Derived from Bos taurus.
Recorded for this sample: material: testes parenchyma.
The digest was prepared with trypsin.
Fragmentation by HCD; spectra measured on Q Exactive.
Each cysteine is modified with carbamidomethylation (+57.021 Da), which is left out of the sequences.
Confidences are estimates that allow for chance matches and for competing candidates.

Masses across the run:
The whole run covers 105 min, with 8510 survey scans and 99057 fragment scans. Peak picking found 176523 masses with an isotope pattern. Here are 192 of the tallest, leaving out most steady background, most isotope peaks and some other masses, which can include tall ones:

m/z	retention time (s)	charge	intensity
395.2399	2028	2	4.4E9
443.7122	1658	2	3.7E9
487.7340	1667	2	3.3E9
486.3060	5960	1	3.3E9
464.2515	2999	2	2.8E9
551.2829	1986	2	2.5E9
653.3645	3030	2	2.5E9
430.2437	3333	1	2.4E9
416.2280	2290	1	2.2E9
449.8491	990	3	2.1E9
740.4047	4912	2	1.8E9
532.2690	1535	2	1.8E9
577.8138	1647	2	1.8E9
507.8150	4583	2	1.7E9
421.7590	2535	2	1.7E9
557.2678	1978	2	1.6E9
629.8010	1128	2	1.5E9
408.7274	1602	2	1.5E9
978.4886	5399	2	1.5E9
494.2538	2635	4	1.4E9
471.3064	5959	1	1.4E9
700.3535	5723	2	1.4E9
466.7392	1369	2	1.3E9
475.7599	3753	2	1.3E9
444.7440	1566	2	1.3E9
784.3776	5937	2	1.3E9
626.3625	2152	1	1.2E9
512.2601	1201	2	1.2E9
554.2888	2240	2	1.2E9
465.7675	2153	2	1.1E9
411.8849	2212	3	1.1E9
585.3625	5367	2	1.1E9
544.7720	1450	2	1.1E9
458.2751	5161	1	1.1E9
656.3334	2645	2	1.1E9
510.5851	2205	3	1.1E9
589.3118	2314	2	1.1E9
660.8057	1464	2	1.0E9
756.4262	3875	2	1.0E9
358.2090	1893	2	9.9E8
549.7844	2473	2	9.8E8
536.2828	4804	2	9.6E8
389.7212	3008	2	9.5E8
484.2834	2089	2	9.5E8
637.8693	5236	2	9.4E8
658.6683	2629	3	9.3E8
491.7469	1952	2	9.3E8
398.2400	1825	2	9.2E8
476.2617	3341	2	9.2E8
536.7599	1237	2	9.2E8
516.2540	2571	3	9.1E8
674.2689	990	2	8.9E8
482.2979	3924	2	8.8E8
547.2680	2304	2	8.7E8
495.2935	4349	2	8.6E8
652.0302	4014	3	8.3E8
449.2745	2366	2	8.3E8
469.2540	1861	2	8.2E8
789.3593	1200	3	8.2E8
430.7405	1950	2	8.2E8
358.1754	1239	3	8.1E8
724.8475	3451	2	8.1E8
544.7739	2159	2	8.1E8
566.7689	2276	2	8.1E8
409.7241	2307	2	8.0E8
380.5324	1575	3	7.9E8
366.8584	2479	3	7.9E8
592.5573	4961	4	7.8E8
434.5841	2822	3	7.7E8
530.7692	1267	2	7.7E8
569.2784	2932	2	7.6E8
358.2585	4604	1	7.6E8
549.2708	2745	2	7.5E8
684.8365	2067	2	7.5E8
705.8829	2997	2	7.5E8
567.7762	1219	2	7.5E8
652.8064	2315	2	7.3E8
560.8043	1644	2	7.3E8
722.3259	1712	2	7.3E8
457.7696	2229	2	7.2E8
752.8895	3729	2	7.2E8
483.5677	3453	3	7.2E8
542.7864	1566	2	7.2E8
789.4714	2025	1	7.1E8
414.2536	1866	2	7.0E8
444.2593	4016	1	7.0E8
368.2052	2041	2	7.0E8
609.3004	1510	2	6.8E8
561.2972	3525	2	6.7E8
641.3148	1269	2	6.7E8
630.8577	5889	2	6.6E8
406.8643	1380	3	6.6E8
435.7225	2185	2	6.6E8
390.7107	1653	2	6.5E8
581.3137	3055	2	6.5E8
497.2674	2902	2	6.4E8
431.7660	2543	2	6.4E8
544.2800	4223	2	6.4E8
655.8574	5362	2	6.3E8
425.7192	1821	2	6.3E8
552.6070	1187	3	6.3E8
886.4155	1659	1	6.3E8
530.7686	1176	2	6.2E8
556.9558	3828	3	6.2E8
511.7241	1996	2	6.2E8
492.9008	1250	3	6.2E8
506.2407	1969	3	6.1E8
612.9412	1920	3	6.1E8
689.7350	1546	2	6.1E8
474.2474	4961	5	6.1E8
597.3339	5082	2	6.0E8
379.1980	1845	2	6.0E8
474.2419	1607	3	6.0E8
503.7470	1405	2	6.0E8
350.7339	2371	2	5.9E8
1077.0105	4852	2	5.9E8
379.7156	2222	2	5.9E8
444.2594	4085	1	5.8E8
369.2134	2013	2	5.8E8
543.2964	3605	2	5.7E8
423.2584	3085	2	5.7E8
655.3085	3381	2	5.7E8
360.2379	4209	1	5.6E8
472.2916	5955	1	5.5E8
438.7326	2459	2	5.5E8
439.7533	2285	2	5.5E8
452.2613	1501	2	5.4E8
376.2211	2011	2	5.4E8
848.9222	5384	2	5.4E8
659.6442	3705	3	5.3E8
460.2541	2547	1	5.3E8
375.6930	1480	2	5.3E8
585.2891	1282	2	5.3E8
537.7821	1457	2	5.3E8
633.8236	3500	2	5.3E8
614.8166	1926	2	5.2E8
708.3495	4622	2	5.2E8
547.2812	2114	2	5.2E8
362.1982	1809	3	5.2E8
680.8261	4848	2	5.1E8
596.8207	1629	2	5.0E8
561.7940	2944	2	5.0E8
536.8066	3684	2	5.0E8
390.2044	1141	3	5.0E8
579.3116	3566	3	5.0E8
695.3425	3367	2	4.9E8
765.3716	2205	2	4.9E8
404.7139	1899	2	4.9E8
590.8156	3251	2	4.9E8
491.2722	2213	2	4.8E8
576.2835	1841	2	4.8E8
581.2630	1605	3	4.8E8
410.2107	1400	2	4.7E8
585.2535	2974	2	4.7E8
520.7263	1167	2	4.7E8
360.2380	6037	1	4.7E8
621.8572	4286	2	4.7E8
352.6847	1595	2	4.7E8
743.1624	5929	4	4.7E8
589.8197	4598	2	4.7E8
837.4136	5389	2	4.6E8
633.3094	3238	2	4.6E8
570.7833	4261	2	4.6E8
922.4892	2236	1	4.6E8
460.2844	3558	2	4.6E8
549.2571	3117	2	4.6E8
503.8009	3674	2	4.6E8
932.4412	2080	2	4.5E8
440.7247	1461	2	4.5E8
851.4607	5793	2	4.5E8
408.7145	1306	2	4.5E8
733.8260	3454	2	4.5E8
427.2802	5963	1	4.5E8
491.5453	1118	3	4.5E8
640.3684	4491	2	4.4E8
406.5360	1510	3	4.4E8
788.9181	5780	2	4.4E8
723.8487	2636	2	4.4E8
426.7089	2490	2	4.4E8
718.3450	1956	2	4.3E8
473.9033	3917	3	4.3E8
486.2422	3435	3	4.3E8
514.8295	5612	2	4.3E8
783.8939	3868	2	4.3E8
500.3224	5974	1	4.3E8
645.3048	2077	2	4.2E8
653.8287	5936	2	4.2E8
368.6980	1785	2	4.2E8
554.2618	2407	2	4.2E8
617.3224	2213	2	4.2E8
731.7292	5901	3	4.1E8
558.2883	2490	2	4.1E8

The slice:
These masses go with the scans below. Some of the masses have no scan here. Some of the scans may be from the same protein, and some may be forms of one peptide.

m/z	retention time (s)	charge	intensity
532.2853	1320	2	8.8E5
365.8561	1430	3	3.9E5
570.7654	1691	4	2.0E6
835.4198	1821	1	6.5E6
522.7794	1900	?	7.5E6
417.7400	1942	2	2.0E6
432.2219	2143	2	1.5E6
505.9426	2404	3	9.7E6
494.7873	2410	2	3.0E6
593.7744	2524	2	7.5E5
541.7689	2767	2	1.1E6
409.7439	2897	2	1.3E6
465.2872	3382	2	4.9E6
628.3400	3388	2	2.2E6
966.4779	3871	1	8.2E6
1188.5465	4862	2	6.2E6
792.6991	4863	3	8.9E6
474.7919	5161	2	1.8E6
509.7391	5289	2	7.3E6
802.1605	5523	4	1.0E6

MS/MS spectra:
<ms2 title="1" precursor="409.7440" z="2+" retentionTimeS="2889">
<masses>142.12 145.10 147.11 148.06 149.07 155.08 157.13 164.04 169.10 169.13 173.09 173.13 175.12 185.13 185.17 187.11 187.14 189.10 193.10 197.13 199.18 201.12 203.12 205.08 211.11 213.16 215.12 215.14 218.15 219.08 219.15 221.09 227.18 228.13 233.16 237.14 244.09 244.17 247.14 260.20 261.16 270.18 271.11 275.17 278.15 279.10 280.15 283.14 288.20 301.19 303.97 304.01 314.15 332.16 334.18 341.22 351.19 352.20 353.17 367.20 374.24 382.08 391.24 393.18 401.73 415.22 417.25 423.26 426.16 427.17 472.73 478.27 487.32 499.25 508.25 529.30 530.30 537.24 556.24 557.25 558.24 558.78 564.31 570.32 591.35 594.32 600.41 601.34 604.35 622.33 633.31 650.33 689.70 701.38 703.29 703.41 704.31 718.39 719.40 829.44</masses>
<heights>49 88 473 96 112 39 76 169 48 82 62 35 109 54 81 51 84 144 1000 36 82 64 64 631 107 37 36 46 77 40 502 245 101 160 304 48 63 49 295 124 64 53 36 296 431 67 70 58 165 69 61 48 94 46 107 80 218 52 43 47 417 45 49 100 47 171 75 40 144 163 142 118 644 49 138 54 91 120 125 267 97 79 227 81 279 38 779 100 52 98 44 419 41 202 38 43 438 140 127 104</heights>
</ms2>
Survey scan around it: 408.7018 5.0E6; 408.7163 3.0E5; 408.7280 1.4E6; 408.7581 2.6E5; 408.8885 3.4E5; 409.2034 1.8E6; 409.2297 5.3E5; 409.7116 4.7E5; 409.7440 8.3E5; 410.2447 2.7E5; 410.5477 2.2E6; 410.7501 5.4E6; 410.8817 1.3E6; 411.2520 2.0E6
Identified fragments: 147.11 (y1 +K), 260.20 (y2 +I), 391.24 (y3 +M), 478.27 (y4 +S), 591.35 (y5 +I), 228.13 (b2 +VQ), 341.22 (b3 +I), 211.11 (b2-NH3)
Putative peptide: VQISMIK
Match probability: 0.90
Source protein: Nesprin-2 (SYNE2, F1MF78)

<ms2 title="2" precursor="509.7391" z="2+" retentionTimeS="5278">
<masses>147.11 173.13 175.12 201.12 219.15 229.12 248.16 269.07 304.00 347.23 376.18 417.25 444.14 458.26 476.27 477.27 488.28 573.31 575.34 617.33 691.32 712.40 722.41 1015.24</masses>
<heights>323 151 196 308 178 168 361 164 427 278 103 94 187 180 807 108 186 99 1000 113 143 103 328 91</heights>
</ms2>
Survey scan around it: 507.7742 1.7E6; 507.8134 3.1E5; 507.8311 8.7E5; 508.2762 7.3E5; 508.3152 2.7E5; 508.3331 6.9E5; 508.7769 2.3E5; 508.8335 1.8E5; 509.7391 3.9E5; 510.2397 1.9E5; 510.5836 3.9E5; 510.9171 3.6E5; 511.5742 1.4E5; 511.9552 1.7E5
Identified fragments: -
Putative peptide: unknown

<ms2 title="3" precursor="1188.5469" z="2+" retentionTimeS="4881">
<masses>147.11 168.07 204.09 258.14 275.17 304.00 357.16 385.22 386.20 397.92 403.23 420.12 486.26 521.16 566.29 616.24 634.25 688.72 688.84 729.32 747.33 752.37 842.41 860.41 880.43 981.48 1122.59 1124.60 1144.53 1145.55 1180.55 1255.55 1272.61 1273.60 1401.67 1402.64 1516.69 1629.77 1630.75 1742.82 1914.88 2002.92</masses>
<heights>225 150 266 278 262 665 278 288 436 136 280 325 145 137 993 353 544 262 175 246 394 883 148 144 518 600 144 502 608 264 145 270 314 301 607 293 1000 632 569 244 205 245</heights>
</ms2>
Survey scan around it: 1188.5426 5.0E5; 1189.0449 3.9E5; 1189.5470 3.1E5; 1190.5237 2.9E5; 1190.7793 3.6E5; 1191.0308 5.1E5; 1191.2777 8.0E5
Identified fragments: 147.11 (y1 +K), 275.17 (y2 +Q), 403.23 (y3 +Q), 566.29 (y4 +Y), 752.37 (y5 +W), 880.43 (y6 +Q), 981.48 (y7 +T), 1144.53 (y8 +Y), 1272.61 (y9 +Q), 1401.67 (y10 +E), 1516.69 (y11 +D), 1629.77 (y12 +L), 1742.82 (y13 +L), 1914.88 (y15 +GD), 634.25 (b6), 747.33 (b7 +L), 860.41 (b8 +L), 258.14 (y2-NH3), 385.22 (y3-H2O), 386.20 (y3-NH3), 1255.55 (y9-NH3), 357.16 (b3-H2O), 616.24 (b6-H2O), 729.32 (b7-H2O), 842.41 (b8-H2O), 420.12 (internal CSGD)
Putative peptide: ITCSGDLLDEQYTQWYQQK
Match probability: 0.99
Source protein: Ig-like domain-containing protein (A0AAA9SGJ8)

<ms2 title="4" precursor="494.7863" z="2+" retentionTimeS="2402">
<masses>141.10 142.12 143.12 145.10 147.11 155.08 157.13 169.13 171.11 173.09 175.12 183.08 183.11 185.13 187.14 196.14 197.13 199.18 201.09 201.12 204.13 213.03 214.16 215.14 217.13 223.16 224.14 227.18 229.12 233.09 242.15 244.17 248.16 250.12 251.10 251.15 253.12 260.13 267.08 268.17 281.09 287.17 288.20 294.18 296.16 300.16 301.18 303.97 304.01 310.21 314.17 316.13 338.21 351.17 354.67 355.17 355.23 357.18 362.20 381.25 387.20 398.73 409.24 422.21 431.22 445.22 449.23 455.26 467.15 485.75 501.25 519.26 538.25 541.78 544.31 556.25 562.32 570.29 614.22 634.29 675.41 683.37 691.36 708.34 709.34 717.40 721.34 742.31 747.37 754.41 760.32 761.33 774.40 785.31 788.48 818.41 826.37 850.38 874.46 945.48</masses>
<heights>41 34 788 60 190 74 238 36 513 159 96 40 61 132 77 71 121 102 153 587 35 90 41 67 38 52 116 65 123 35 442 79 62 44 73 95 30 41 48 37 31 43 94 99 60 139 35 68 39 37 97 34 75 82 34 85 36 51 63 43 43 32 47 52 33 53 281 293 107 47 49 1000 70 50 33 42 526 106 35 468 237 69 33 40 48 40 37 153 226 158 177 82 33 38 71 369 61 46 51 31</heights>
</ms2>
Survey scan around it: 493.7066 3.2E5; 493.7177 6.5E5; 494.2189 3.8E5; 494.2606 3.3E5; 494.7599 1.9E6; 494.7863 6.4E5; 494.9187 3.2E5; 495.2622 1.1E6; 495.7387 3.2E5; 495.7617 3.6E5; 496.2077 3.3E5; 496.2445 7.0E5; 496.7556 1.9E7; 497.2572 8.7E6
Identified fragments: 147.11 (y1 +K), 248.16 (y2 +T), 362.20 (y3 +N), 449.23 (y4 +S), 562.32 (y5 +I), 675.41 (y6 +I), 338.21 (y6 2+), 788.48 (y7 +L), 201.09 (b2 +EA), 314.17 (b3 +L), 431.22 (y4-H2O), 544.31 (y5-H2O), 183.08 (b2-H2O), 296.16 (b3-H2O), 409.24 (b4-H2O), 173.09 (a2)
Putative peptide: EALIISNTK
Match probability: 0.99
Source protein: Nesprin-2 (SYNE2, F1MF78)
Another precursor seems to contribute: GIALDPAM(ox)GK, charge 2, m/z 494.76; its peaks: 171.11 (b2), 204.13 (y2), 242.15 (b3), 351.17 (y3), 422.21 (y4), 519.26 (y5), 634.29 (y6), 747.37 (y7), 818.41 (y8)

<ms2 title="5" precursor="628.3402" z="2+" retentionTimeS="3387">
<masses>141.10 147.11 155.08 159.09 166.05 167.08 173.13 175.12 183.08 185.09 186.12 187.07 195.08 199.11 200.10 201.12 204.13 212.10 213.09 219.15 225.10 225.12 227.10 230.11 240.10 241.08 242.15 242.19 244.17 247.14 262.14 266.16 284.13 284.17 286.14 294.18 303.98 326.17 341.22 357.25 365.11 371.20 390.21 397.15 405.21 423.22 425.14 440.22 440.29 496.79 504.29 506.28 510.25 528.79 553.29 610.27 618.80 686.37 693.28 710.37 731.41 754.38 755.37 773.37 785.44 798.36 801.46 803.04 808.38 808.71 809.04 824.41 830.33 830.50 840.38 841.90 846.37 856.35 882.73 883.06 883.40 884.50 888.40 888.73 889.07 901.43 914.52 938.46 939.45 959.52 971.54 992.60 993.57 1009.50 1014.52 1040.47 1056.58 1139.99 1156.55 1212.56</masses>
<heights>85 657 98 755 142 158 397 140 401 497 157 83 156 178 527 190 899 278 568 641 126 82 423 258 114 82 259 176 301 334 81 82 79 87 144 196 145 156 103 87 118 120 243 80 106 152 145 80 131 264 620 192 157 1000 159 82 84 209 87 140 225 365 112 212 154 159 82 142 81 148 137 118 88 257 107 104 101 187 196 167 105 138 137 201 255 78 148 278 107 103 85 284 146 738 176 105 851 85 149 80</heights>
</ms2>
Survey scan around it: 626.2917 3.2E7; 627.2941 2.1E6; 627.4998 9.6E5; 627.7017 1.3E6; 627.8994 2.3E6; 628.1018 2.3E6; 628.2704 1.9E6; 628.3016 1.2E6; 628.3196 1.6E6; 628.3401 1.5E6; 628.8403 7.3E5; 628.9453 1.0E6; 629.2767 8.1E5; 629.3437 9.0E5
Identified fragments: 147.11 (y1 +K), 504.29 (y4 +PLM(ox)), 731.41 (y6 +NL), 959.52 (y8 +EV), 1056.58 (y9 +P), 528.79 (y9 2+), 200.10 (b2 +AQ), 440.29 (y4-CH4SO), 496.79 (y9-CH4SO 2+), 183.08 (b2-NH3), 326.17 (internal PEV), 553.29 (internal PEVNL)
Putative peptide: AQPEVNLPLM(ox)K
Match probability: 0.99
Source protein: Nesprin-2 (SYNE2, F1MF78)
Another precursor seems to contribute: VFANNSLSFEK, charge 2, m/z 628.32; its peaks: 247.14 (b2), 423.22 (y3), 510.25 (y4), 938.46 (y8), 1009.50 (y9)

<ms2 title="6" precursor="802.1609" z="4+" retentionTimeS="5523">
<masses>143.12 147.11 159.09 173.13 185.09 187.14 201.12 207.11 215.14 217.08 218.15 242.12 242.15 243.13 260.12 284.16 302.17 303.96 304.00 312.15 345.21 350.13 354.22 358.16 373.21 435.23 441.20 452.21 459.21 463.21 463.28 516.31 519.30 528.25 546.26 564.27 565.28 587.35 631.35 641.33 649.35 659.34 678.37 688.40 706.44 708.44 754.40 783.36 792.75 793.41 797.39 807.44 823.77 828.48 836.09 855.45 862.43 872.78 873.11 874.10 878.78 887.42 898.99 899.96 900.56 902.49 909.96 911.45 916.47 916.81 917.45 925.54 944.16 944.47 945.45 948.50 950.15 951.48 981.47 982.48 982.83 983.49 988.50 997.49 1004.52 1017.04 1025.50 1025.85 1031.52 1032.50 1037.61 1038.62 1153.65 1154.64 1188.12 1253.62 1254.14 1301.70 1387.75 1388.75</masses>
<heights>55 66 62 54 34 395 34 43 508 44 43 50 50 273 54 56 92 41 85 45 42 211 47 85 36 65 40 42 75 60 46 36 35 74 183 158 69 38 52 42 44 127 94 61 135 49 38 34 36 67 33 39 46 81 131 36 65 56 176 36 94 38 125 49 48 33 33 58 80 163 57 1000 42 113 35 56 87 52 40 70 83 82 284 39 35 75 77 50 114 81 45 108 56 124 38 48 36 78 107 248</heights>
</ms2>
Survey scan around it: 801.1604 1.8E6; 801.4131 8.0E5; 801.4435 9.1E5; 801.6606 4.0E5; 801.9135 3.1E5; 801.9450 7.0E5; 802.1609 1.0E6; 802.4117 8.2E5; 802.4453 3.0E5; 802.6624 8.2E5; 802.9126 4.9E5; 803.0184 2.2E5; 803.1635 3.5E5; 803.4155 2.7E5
Identified fragments: 147.11 (y1 +K), 218.15 (y2 +A), 516.31 (y5 +GLQ), 587.35 (y6 +A), 688.40 (y7 +T), 900.56 (y9 +VL), 1037.61 (y10 +H), 519.30 (y10 2+), 855.45 (y16 2+), 898.99 (y17 2+ +S), 948.50 (y18 2+ +V), 1017.04 (y19 2+ +H), 678.37 (y19 3+), 1188.12 (y22 2+ +DVQ), 1253.62 (y23 2+ +M), 836.09 (y23 3+), 878.78 (y24 3+ +Q), 916.47 (y25 3+ +L), 950.15 (y26 3+ +T), 988.50 (y27 3+ +D), 1031.52 (y28 3+ +E), 243.13 (b2 +IE), 358.16 (b3 +D), 459.21 (b4 +T), 201.12 (y2-NH3), 441.20 (b4-H2O), 783.36 (b14-H2O 2+), 215.14 (a2), 242.15 (internal AGL), 916.81 (y25 3+ isotope)
Putative peptide: IEDTLQMDVQHVSSQESLQHVLTAGLQAK
Match probability: 0.99
Source protein: Nesprin-2 (SYNE2, F1MF78)
Another precursor seems to contribute: TISFDIPPQEILTK, charge 2, m/z 801.44; its peaks: 302.17 (b3), 564.27 (b5), 828.48 (y7), 925.54 (y8), 1038.62 (y9), 1153.65 (y10), 1387.75 (y12)

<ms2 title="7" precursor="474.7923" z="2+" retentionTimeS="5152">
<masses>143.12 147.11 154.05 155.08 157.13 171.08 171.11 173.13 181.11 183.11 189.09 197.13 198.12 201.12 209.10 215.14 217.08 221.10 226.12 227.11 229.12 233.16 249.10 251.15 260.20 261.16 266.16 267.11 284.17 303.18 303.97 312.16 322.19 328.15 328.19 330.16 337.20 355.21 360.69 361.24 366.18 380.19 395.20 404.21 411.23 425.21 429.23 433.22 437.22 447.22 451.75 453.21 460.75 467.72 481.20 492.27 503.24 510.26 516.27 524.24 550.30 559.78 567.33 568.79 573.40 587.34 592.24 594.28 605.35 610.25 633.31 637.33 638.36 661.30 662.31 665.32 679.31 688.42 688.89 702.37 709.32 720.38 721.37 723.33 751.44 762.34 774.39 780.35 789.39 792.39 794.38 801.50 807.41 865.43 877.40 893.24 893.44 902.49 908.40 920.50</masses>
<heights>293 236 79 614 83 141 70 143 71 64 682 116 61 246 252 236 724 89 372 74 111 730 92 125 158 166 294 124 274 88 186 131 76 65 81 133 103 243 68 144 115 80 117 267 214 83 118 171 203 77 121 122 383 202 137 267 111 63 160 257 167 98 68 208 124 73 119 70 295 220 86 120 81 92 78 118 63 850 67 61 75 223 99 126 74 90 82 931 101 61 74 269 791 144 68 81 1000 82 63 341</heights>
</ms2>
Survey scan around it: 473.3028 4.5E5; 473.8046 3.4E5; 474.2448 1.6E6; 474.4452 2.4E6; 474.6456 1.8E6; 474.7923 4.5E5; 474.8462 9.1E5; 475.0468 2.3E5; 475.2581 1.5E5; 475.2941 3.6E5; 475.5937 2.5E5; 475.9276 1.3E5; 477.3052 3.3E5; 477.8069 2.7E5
Identified fragments: 147.11 (y1 +K), 260.20 (y2 +I), 361.24 (y3 +T), 573.40 (y5 +VL), 688.42 (y6 +D), 801.50 (y7 +L), 261.16 (b2 +FL), 233.16 (a2)
Putative peptide: FLDVLTIK
Match probability: 0.90
Source protein: Nesprin-2 (SYNE2, F1MF78)

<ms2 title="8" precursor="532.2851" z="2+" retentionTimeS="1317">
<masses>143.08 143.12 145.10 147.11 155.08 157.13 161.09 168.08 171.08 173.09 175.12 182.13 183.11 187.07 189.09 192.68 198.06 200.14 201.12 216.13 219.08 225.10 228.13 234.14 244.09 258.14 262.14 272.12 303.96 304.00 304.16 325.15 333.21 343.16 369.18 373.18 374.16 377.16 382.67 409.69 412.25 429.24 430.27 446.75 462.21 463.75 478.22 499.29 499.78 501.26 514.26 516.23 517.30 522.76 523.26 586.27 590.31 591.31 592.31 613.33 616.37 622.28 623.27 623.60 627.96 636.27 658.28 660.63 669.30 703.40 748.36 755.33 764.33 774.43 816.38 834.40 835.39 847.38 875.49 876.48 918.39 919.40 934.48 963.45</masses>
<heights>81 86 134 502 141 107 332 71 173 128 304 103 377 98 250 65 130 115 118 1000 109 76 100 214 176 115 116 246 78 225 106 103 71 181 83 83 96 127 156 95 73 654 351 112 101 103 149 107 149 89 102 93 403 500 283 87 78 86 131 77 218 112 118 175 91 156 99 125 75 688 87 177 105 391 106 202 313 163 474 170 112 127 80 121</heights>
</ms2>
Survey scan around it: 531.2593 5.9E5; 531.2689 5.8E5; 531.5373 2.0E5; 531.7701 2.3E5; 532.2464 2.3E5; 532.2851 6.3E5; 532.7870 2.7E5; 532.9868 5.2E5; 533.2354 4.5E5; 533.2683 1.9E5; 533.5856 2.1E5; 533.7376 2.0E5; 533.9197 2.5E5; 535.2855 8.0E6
Identified fragments: 147.11 (y1 +K), 234.14 (y2 +S), 333.21 (y3 +V), 430.27 (y4 +P), 517.30 (y5 +S), 616.37 (y6 +V), 703.40 (y7 +S), 774.43 (y8 +A), 875.49 (y9 +T), 189.09 (b2 +TS), 216.13 (y2-H2O), 412.25 (y4-H2O), 499.29 (y5-H2O), 429.24 (y9-H2O 2+), 171.08 (b2-H2O), 272.12 (b3-H2O), 343.16 (b4-H2O), 161.09 (a2), 262.14 (a3), 145.10 (internal TA-CO), 155.08 (internal TA-H2O), 173.09 (internal TA), 258.14 (internal ASV)
Putative peptide: TSTASVSPVSK
Match probability: 0.99
Source protein: Transmembrane protein 123 (TMEM123, A0A3Q1M582)

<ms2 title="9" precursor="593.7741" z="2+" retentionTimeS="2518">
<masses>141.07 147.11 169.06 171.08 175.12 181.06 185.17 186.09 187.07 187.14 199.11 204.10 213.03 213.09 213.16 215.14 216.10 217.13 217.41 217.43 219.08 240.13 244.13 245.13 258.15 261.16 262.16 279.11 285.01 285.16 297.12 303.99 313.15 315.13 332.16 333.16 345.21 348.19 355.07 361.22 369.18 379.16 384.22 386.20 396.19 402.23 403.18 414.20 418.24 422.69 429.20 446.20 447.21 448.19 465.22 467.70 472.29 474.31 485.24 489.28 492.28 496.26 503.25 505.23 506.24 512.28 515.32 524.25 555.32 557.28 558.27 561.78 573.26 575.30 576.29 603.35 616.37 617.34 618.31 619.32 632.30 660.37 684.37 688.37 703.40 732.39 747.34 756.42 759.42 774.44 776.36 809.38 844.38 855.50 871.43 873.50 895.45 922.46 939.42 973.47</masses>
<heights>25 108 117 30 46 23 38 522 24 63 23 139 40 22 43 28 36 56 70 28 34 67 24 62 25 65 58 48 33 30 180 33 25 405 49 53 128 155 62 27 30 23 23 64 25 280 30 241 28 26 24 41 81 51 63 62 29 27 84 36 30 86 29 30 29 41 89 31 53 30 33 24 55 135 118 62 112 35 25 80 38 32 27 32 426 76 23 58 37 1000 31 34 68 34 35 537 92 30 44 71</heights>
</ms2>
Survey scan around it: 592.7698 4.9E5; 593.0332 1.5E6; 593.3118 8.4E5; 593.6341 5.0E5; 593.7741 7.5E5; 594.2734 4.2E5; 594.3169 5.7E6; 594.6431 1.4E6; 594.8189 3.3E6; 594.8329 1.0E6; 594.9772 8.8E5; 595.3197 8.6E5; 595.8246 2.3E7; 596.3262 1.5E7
Identified fragments: 175.12 (y1 +R), 262.16 (y2 +S), 361.22 (y3 +V), 474.31 (y4 +L), 603.35 (y5 +E), 732.39 (y6 +E), 895.45 (y7 +Y), 561.78 (precursor-CH4SO 2+)
Putative peptide: GSM(ox)YEELVSR
Match probability: 0.90
Source protein: Nesprin-2 (SYNE2, F1MF78)
Another precursor seems to contribute: AALAHSEEITAAQAAATR, charge 3, m/z 594.64; its peaks: 418.24 (y4), 489.28 (y5), 617.34 (y6), 809.38 (b8), 922.46 (b9)

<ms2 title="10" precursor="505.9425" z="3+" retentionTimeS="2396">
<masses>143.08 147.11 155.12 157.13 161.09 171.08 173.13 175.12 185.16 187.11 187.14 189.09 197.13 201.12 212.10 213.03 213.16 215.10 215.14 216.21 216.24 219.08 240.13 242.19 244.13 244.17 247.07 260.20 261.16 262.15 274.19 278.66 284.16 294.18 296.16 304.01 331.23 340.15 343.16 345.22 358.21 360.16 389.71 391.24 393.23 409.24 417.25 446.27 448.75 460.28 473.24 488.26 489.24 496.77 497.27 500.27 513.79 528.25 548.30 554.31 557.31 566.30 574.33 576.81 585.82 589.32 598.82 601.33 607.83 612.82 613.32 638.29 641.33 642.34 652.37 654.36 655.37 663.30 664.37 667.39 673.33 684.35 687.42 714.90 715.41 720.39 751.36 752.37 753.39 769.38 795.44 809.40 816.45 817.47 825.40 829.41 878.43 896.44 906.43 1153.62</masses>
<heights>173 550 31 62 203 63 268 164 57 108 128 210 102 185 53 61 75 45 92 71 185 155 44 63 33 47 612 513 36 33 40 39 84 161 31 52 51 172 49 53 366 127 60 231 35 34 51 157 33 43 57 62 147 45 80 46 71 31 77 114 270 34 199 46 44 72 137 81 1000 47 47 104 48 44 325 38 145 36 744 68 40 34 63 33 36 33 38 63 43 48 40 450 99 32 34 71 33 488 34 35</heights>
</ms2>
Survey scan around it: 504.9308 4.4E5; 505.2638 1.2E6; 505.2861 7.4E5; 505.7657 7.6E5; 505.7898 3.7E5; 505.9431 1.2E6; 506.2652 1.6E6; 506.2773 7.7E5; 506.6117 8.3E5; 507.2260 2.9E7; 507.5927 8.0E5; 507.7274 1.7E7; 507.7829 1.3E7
Identified fragments: -
Putative peptide: not identified

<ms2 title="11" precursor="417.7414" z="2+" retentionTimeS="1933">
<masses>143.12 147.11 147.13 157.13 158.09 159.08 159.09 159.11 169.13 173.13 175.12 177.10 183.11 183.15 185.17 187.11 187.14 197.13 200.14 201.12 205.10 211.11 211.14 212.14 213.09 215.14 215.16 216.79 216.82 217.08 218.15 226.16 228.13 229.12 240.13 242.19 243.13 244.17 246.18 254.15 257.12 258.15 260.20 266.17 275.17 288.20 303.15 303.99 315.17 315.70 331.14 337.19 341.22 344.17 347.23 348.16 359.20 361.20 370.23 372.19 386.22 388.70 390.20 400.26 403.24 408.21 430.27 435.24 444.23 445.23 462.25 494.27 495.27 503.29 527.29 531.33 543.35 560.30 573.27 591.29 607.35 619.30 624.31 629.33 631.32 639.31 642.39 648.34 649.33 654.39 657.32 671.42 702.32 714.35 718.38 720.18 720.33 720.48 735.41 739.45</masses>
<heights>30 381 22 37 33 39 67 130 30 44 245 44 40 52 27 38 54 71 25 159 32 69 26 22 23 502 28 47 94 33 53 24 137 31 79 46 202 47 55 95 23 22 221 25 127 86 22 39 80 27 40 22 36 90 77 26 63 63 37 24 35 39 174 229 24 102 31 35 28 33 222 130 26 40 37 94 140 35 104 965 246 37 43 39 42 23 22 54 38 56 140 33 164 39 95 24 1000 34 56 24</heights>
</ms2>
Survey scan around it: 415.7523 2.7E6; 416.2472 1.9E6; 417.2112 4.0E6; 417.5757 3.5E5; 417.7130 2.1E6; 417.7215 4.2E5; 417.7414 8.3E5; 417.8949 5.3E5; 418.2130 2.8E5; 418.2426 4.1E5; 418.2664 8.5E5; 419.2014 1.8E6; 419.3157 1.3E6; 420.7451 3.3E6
Compared with scan 1, this peptide measures about 15.99 Da heavier. The peaks in common include that scan's b2, b3, y1 and y2. Shifted by that mass: that scan's y4 to 494.27, y5 to 607.35.
Identified fragments: 147.11 (y1 +K), 260.20 (y2 +I), 494.27 (y4 +SM(ox)), 607.35 (y5 +I), 735.41 (y6 +Q), 228.13 (b2 +VQ), 341.22 (b3 +I), 242.19 (y2-H2O), 430.27 (y4-CH4SO), 543.35 (y5-CH4SO), 718.38 (y6-NH3), 359.20 (y6-H2O 2+), 211.11 (b2-NH3), 200.14 (a2)
Putative peptide: VQISM(ox)IK
Match probability: 0.99
Source protein: Nesprin-2 (SYNE2, F1MF78)

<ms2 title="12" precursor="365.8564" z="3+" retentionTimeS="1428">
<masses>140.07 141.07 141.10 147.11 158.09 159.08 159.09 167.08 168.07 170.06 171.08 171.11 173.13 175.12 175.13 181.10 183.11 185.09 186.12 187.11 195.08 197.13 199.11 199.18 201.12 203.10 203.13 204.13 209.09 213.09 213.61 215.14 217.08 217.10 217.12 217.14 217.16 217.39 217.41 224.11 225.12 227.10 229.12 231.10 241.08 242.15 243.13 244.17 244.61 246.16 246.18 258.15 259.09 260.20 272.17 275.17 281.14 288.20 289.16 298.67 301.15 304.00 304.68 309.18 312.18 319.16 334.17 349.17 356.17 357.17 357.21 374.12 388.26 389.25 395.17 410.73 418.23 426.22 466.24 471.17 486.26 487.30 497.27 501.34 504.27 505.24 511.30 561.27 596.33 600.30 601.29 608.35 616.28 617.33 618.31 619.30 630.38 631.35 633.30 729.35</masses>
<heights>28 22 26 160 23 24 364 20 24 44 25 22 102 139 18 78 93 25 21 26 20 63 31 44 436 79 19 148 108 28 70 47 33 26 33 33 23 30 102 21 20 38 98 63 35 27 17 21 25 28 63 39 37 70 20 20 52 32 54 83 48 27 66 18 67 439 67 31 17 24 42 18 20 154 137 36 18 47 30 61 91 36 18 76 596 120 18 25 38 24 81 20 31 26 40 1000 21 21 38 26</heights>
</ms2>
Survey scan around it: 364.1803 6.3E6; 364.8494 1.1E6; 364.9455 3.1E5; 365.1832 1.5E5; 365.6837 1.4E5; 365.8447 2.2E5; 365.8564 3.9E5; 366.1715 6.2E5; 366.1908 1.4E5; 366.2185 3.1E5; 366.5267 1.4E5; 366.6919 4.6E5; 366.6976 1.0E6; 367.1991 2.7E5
Identified fragments: 175.12 (y1 +R), 289.16 (y3 +GG), 426.22 (y4 +H), 213.61 (y4 2+), 596.33 (y6 +GL), 298.67 (y6 2+), 259.09 (b2 +EE), 158.09 (y1-NH3), 410.73 (y8-NH3 2+), 241.08 (b2-H2O), 231.10 (a2)
Putative peptide: EEQIGLHGGR
Match probability: 0.90
Source protein: BCL9 like (BCL9L, A0AAA9T3R5)

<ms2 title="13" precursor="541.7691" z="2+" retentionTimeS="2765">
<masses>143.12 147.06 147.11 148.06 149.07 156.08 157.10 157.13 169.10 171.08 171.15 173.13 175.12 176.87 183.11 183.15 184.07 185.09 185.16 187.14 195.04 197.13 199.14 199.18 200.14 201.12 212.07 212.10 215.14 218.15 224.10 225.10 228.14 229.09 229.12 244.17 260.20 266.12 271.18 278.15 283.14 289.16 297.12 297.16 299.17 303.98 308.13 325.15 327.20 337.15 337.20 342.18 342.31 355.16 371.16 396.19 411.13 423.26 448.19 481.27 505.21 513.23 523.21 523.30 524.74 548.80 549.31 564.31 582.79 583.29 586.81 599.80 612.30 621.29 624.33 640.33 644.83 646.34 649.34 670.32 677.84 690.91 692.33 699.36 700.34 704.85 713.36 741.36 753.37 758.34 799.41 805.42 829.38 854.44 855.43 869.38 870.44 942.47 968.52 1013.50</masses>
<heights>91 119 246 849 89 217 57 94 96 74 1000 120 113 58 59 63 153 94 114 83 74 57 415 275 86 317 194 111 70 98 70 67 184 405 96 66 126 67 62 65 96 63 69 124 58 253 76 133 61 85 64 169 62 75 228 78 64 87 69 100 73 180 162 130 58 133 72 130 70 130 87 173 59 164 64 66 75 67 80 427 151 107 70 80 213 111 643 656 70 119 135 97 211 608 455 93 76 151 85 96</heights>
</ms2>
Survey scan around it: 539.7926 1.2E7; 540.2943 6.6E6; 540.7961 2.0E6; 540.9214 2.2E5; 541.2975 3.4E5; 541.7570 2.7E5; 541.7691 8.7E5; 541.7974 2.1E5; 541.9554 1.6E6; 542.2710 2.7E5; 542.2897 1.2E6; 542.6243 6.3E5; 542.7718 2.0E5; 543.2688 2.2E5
Identified fragments: 147.11 (y1 +K), 260.20 (y2 +L), 423.26 (y3 +Y), 583.29 (y4 +C), 670.32 (y5 +S), 741.36 (y6 +A), 854.44 (y7 +L), 229.09 (b2 +NN), 342.18 (b3 +L), 212.07 (b2-NH3), 325.15 (b3-NH3), 396.19 (b4-NH3), 299.17 (internal NLA)
Putative peptide: NNLASCYLK
Match probability: 0.99
Source protein: Kinesin light chain (KLC2, A0AAA9S260)

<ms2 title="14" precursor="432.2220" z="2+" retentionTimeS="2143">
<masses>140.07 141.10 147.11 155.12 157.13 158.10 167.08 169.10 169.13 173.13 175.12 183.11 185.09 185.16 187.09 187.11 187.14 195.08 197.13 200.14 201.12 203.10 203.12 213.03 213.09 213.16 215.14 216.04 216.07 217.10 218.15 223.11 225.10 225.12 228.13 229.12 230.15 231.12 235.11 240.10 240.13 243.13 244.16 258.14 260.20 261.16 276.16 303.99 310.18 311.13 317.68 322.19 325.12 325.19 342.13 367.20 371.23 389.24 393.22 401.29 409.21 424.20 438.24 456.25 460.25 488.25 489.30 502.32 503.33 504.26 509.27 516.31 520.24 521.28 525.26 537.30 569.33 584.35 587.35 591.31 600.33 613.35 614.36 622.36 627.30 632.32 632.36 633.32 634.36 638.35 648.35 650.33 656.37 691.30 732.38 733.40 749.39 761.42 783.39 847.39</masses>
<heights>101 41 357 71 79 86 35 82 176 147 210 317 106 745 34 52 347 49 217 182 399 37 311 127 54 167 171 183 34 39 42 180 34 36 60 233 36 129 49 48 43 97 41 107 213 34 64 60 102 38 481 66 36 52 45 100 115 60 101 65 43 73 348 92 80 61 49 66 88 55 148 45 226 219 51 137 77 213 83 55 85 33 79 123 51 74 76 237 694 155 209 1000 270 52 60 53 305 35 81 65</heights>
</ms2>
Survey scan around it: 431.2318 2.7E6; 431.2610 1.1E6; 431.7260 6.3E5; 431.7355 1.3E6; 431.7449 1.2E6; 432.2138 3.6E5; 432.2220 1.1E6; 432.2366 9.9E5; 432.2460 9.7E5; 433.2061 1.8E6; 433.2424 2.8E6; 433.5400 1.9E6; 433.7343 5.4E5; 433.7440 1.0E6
Identified fragments: 147.11 (y1 +K), 276.16 (y2 +E), 520.24 (y4 +PM(ox)), 633.32 (y5 +L), 732.38 (y6 +V), 231.12 (b2 +MV), 258.14 (y2-H2O), 456.25 (y4-CH4SO), 569.33 (y5-CH4SO), 203.12 (a2)
Putative peptide: MVLPM(ox)EK
Match probability: 0.90
Source protein: Nesprin-2 (SYNE2, F1MF78)

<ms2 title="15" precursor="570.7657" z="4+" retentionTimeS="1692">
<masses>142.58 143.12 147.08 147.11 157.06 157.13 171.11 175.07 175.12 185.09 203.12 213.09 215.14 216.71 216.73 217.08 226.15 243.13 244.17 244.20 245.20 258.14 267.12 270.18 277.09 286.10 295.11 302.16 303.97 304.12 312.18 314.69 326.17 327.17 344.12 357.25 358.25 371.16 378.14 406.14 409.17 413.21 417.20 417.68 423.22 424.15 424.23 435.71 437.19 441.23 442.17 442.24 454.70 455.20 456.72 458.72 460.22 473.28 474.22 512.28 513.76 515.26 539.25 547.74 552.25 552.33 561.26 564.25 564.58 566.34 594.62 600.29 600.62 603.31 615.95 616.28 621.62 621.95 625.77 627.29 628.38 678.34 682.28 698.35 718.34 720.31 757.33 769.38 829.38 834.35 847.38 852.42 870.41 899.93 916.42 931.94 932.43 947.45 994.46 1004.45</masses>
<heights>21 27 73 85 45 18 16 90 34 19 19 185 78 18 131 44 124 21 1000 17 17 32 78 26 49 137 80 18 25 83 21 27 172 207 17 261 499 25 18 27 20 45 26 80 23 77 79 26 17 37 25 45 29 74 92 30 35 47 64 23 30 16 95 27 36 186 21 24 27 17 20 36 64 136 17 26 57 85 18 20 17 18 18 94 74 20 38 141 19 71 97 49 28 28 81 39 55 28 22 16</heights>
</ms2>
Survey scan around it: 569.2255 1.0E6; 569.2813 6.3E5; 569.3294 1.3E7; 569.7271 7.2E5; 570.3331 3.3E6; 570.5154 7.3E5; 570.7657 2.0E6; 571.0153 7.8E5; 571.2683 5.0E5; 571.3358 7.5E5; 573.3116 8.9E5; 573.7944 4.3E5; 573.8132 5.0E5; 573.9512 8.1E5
Identified fragments: 147.11 (y1 +K), 413.21 (y3 +HE), 512.28 (y4 +V), 698.35 (y6 +GE), 769.38 (y7 +A), 916.42 (y8 +M(ox)), 458.72 (y8 2+), 515.26 (y9 2+ +I), 931.94 (y16 2+), 621.62 (y16 3+), 175.07 (b2 +SS), 304.12 (b3 +E), 417.20 (b4 +L), 757.33 (b7 +PEN), 625.77 (b11 2+), 258.14 (y2-H2O), 852.42 (y8-CH4SO), 899.93 (y16-CH4SO 2+), 157.06 (b2-H2O), 286.10 (b3-H2O), 147.08 (a2), 621.95 (y16 3+ isotope)
Putative peptide: SSELPENHNQNIM(ox)AGEVHEK as its M+1 isotope
Match probability: 0.99
Source protein: Nesprin-2 (SYNE2, F1MF78)

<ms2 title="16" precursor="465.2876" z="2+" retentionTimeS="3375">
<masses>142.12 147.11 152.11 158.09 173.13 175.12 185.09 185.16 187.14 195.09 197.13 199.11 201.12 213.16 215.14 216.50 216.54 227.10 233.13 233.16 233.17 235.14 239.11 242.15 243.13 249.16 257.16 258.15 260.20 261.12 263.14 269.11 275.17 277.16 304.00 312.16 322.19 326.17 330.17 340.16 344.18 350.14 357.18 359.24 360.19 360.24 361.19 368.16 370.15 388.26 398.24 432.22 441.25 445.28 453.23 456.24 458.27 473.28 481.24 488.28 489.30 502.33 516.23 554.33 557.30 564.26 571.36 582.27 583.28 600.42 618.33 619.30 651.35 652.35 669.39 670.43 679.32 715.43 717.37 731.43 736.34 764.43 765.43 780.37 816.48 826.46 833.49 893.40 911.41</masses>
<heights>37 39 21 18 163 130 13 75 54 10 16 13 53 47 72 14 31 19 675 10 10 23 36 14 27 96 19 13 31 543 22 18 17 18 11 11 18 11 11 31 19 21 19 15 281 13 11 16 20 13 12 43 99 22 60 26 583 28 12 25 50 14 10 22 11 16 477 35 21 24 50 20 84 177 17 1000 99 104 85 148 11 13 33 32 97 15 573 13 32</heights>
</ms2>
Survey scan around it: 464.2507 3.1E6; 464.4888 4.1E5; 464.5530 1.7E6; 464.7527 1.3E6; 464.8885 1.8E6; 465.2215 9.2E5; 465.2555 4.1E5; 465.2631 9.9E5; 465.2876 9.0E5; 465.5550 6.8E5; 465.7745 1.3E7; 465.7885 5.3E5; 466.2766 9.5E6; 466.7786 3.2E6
Identified fragments: 147.11 (y1 +K), 260.20 (y2 +L), 715.43 (y6), 816.48 (y7 +T), 215.14 (b2 +LT), 330.17 (b3 +D), 197.13 (b2-H2O), 312.16 (b3-H2O), 187.14 (a2)
Putative peptide: LTDLQVLK
Match probability: 0.90
Source protein: Nesprin-2 (SYNE2, F1MF78)
Another precursor seems to contribute: LETHMTPEMFR, charge 3, m/z 464.55; its peaks: 175.12 (y1), 243.13 (b2), 322.19 (y2), 344.18 (b3), 481.24 (b4), 582.27 (y4), 679.32 (y5), 780.37 (y6), 911.41 (y7)

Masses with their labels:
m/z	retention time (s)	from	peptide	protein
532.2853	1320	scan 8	TSTASVSPVSK	TMEM123
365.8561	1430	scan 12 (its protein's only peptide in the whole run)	EEQIGLHGGR	BCL9L (rests on one peptide)
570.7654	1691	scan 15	SSELPENHNQNIM(ox)AGEVHEK as its M+1 isotope	SYNE2
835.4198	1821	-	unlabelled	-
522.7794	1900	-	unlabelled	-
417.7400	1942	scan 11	VQISM(ox)IK	SYNE2
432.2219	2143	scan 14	MVLPM(ox)EK	SYNE2
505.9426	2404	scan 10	unlabelled	-
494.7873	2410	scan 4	EALIISNTK	SYNE2
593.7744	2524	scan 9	GSM(ox)YEELVSR	SYNE2
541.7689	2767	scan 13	NNLASCYLK	KLC2
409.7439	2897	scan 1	VQISMIK	SYNE2
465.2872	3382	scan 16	LTDLQVLK	SYNE2
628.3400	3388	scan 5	AQPEVNLPLM(ox)K	SYNE2
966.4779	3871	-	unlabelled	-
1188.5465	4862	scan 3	ITCSGDLLDEQYTQWYQQK	Ig-like domain-containing protein (A0AAA9SGJ8)
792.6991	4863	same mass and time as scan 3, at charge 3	ITCSGDLLDEQYTQWYQQK	Ig-like domain-containing protein (A0AAA9SGJ8)
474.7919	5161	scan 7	FLDVLTIK	SYNE2
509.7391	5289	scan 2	unlabelled	-
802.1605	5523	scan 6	IEDTLQMDVQHVSSQESLQHVLTAGLQAK	SYNE2

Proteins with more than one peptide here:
- Scans 1, 4, 5, 6, 7, 9, 11, 14, 15 and 16: 9 peptides of Nesprin-2 (SYNE2, F1MF78). These scans cover residues 346-353, 665-675, 705-724, 781-819, 827-833, 887-895, 1163-1170 and 1230-1236 of its 6920 residues.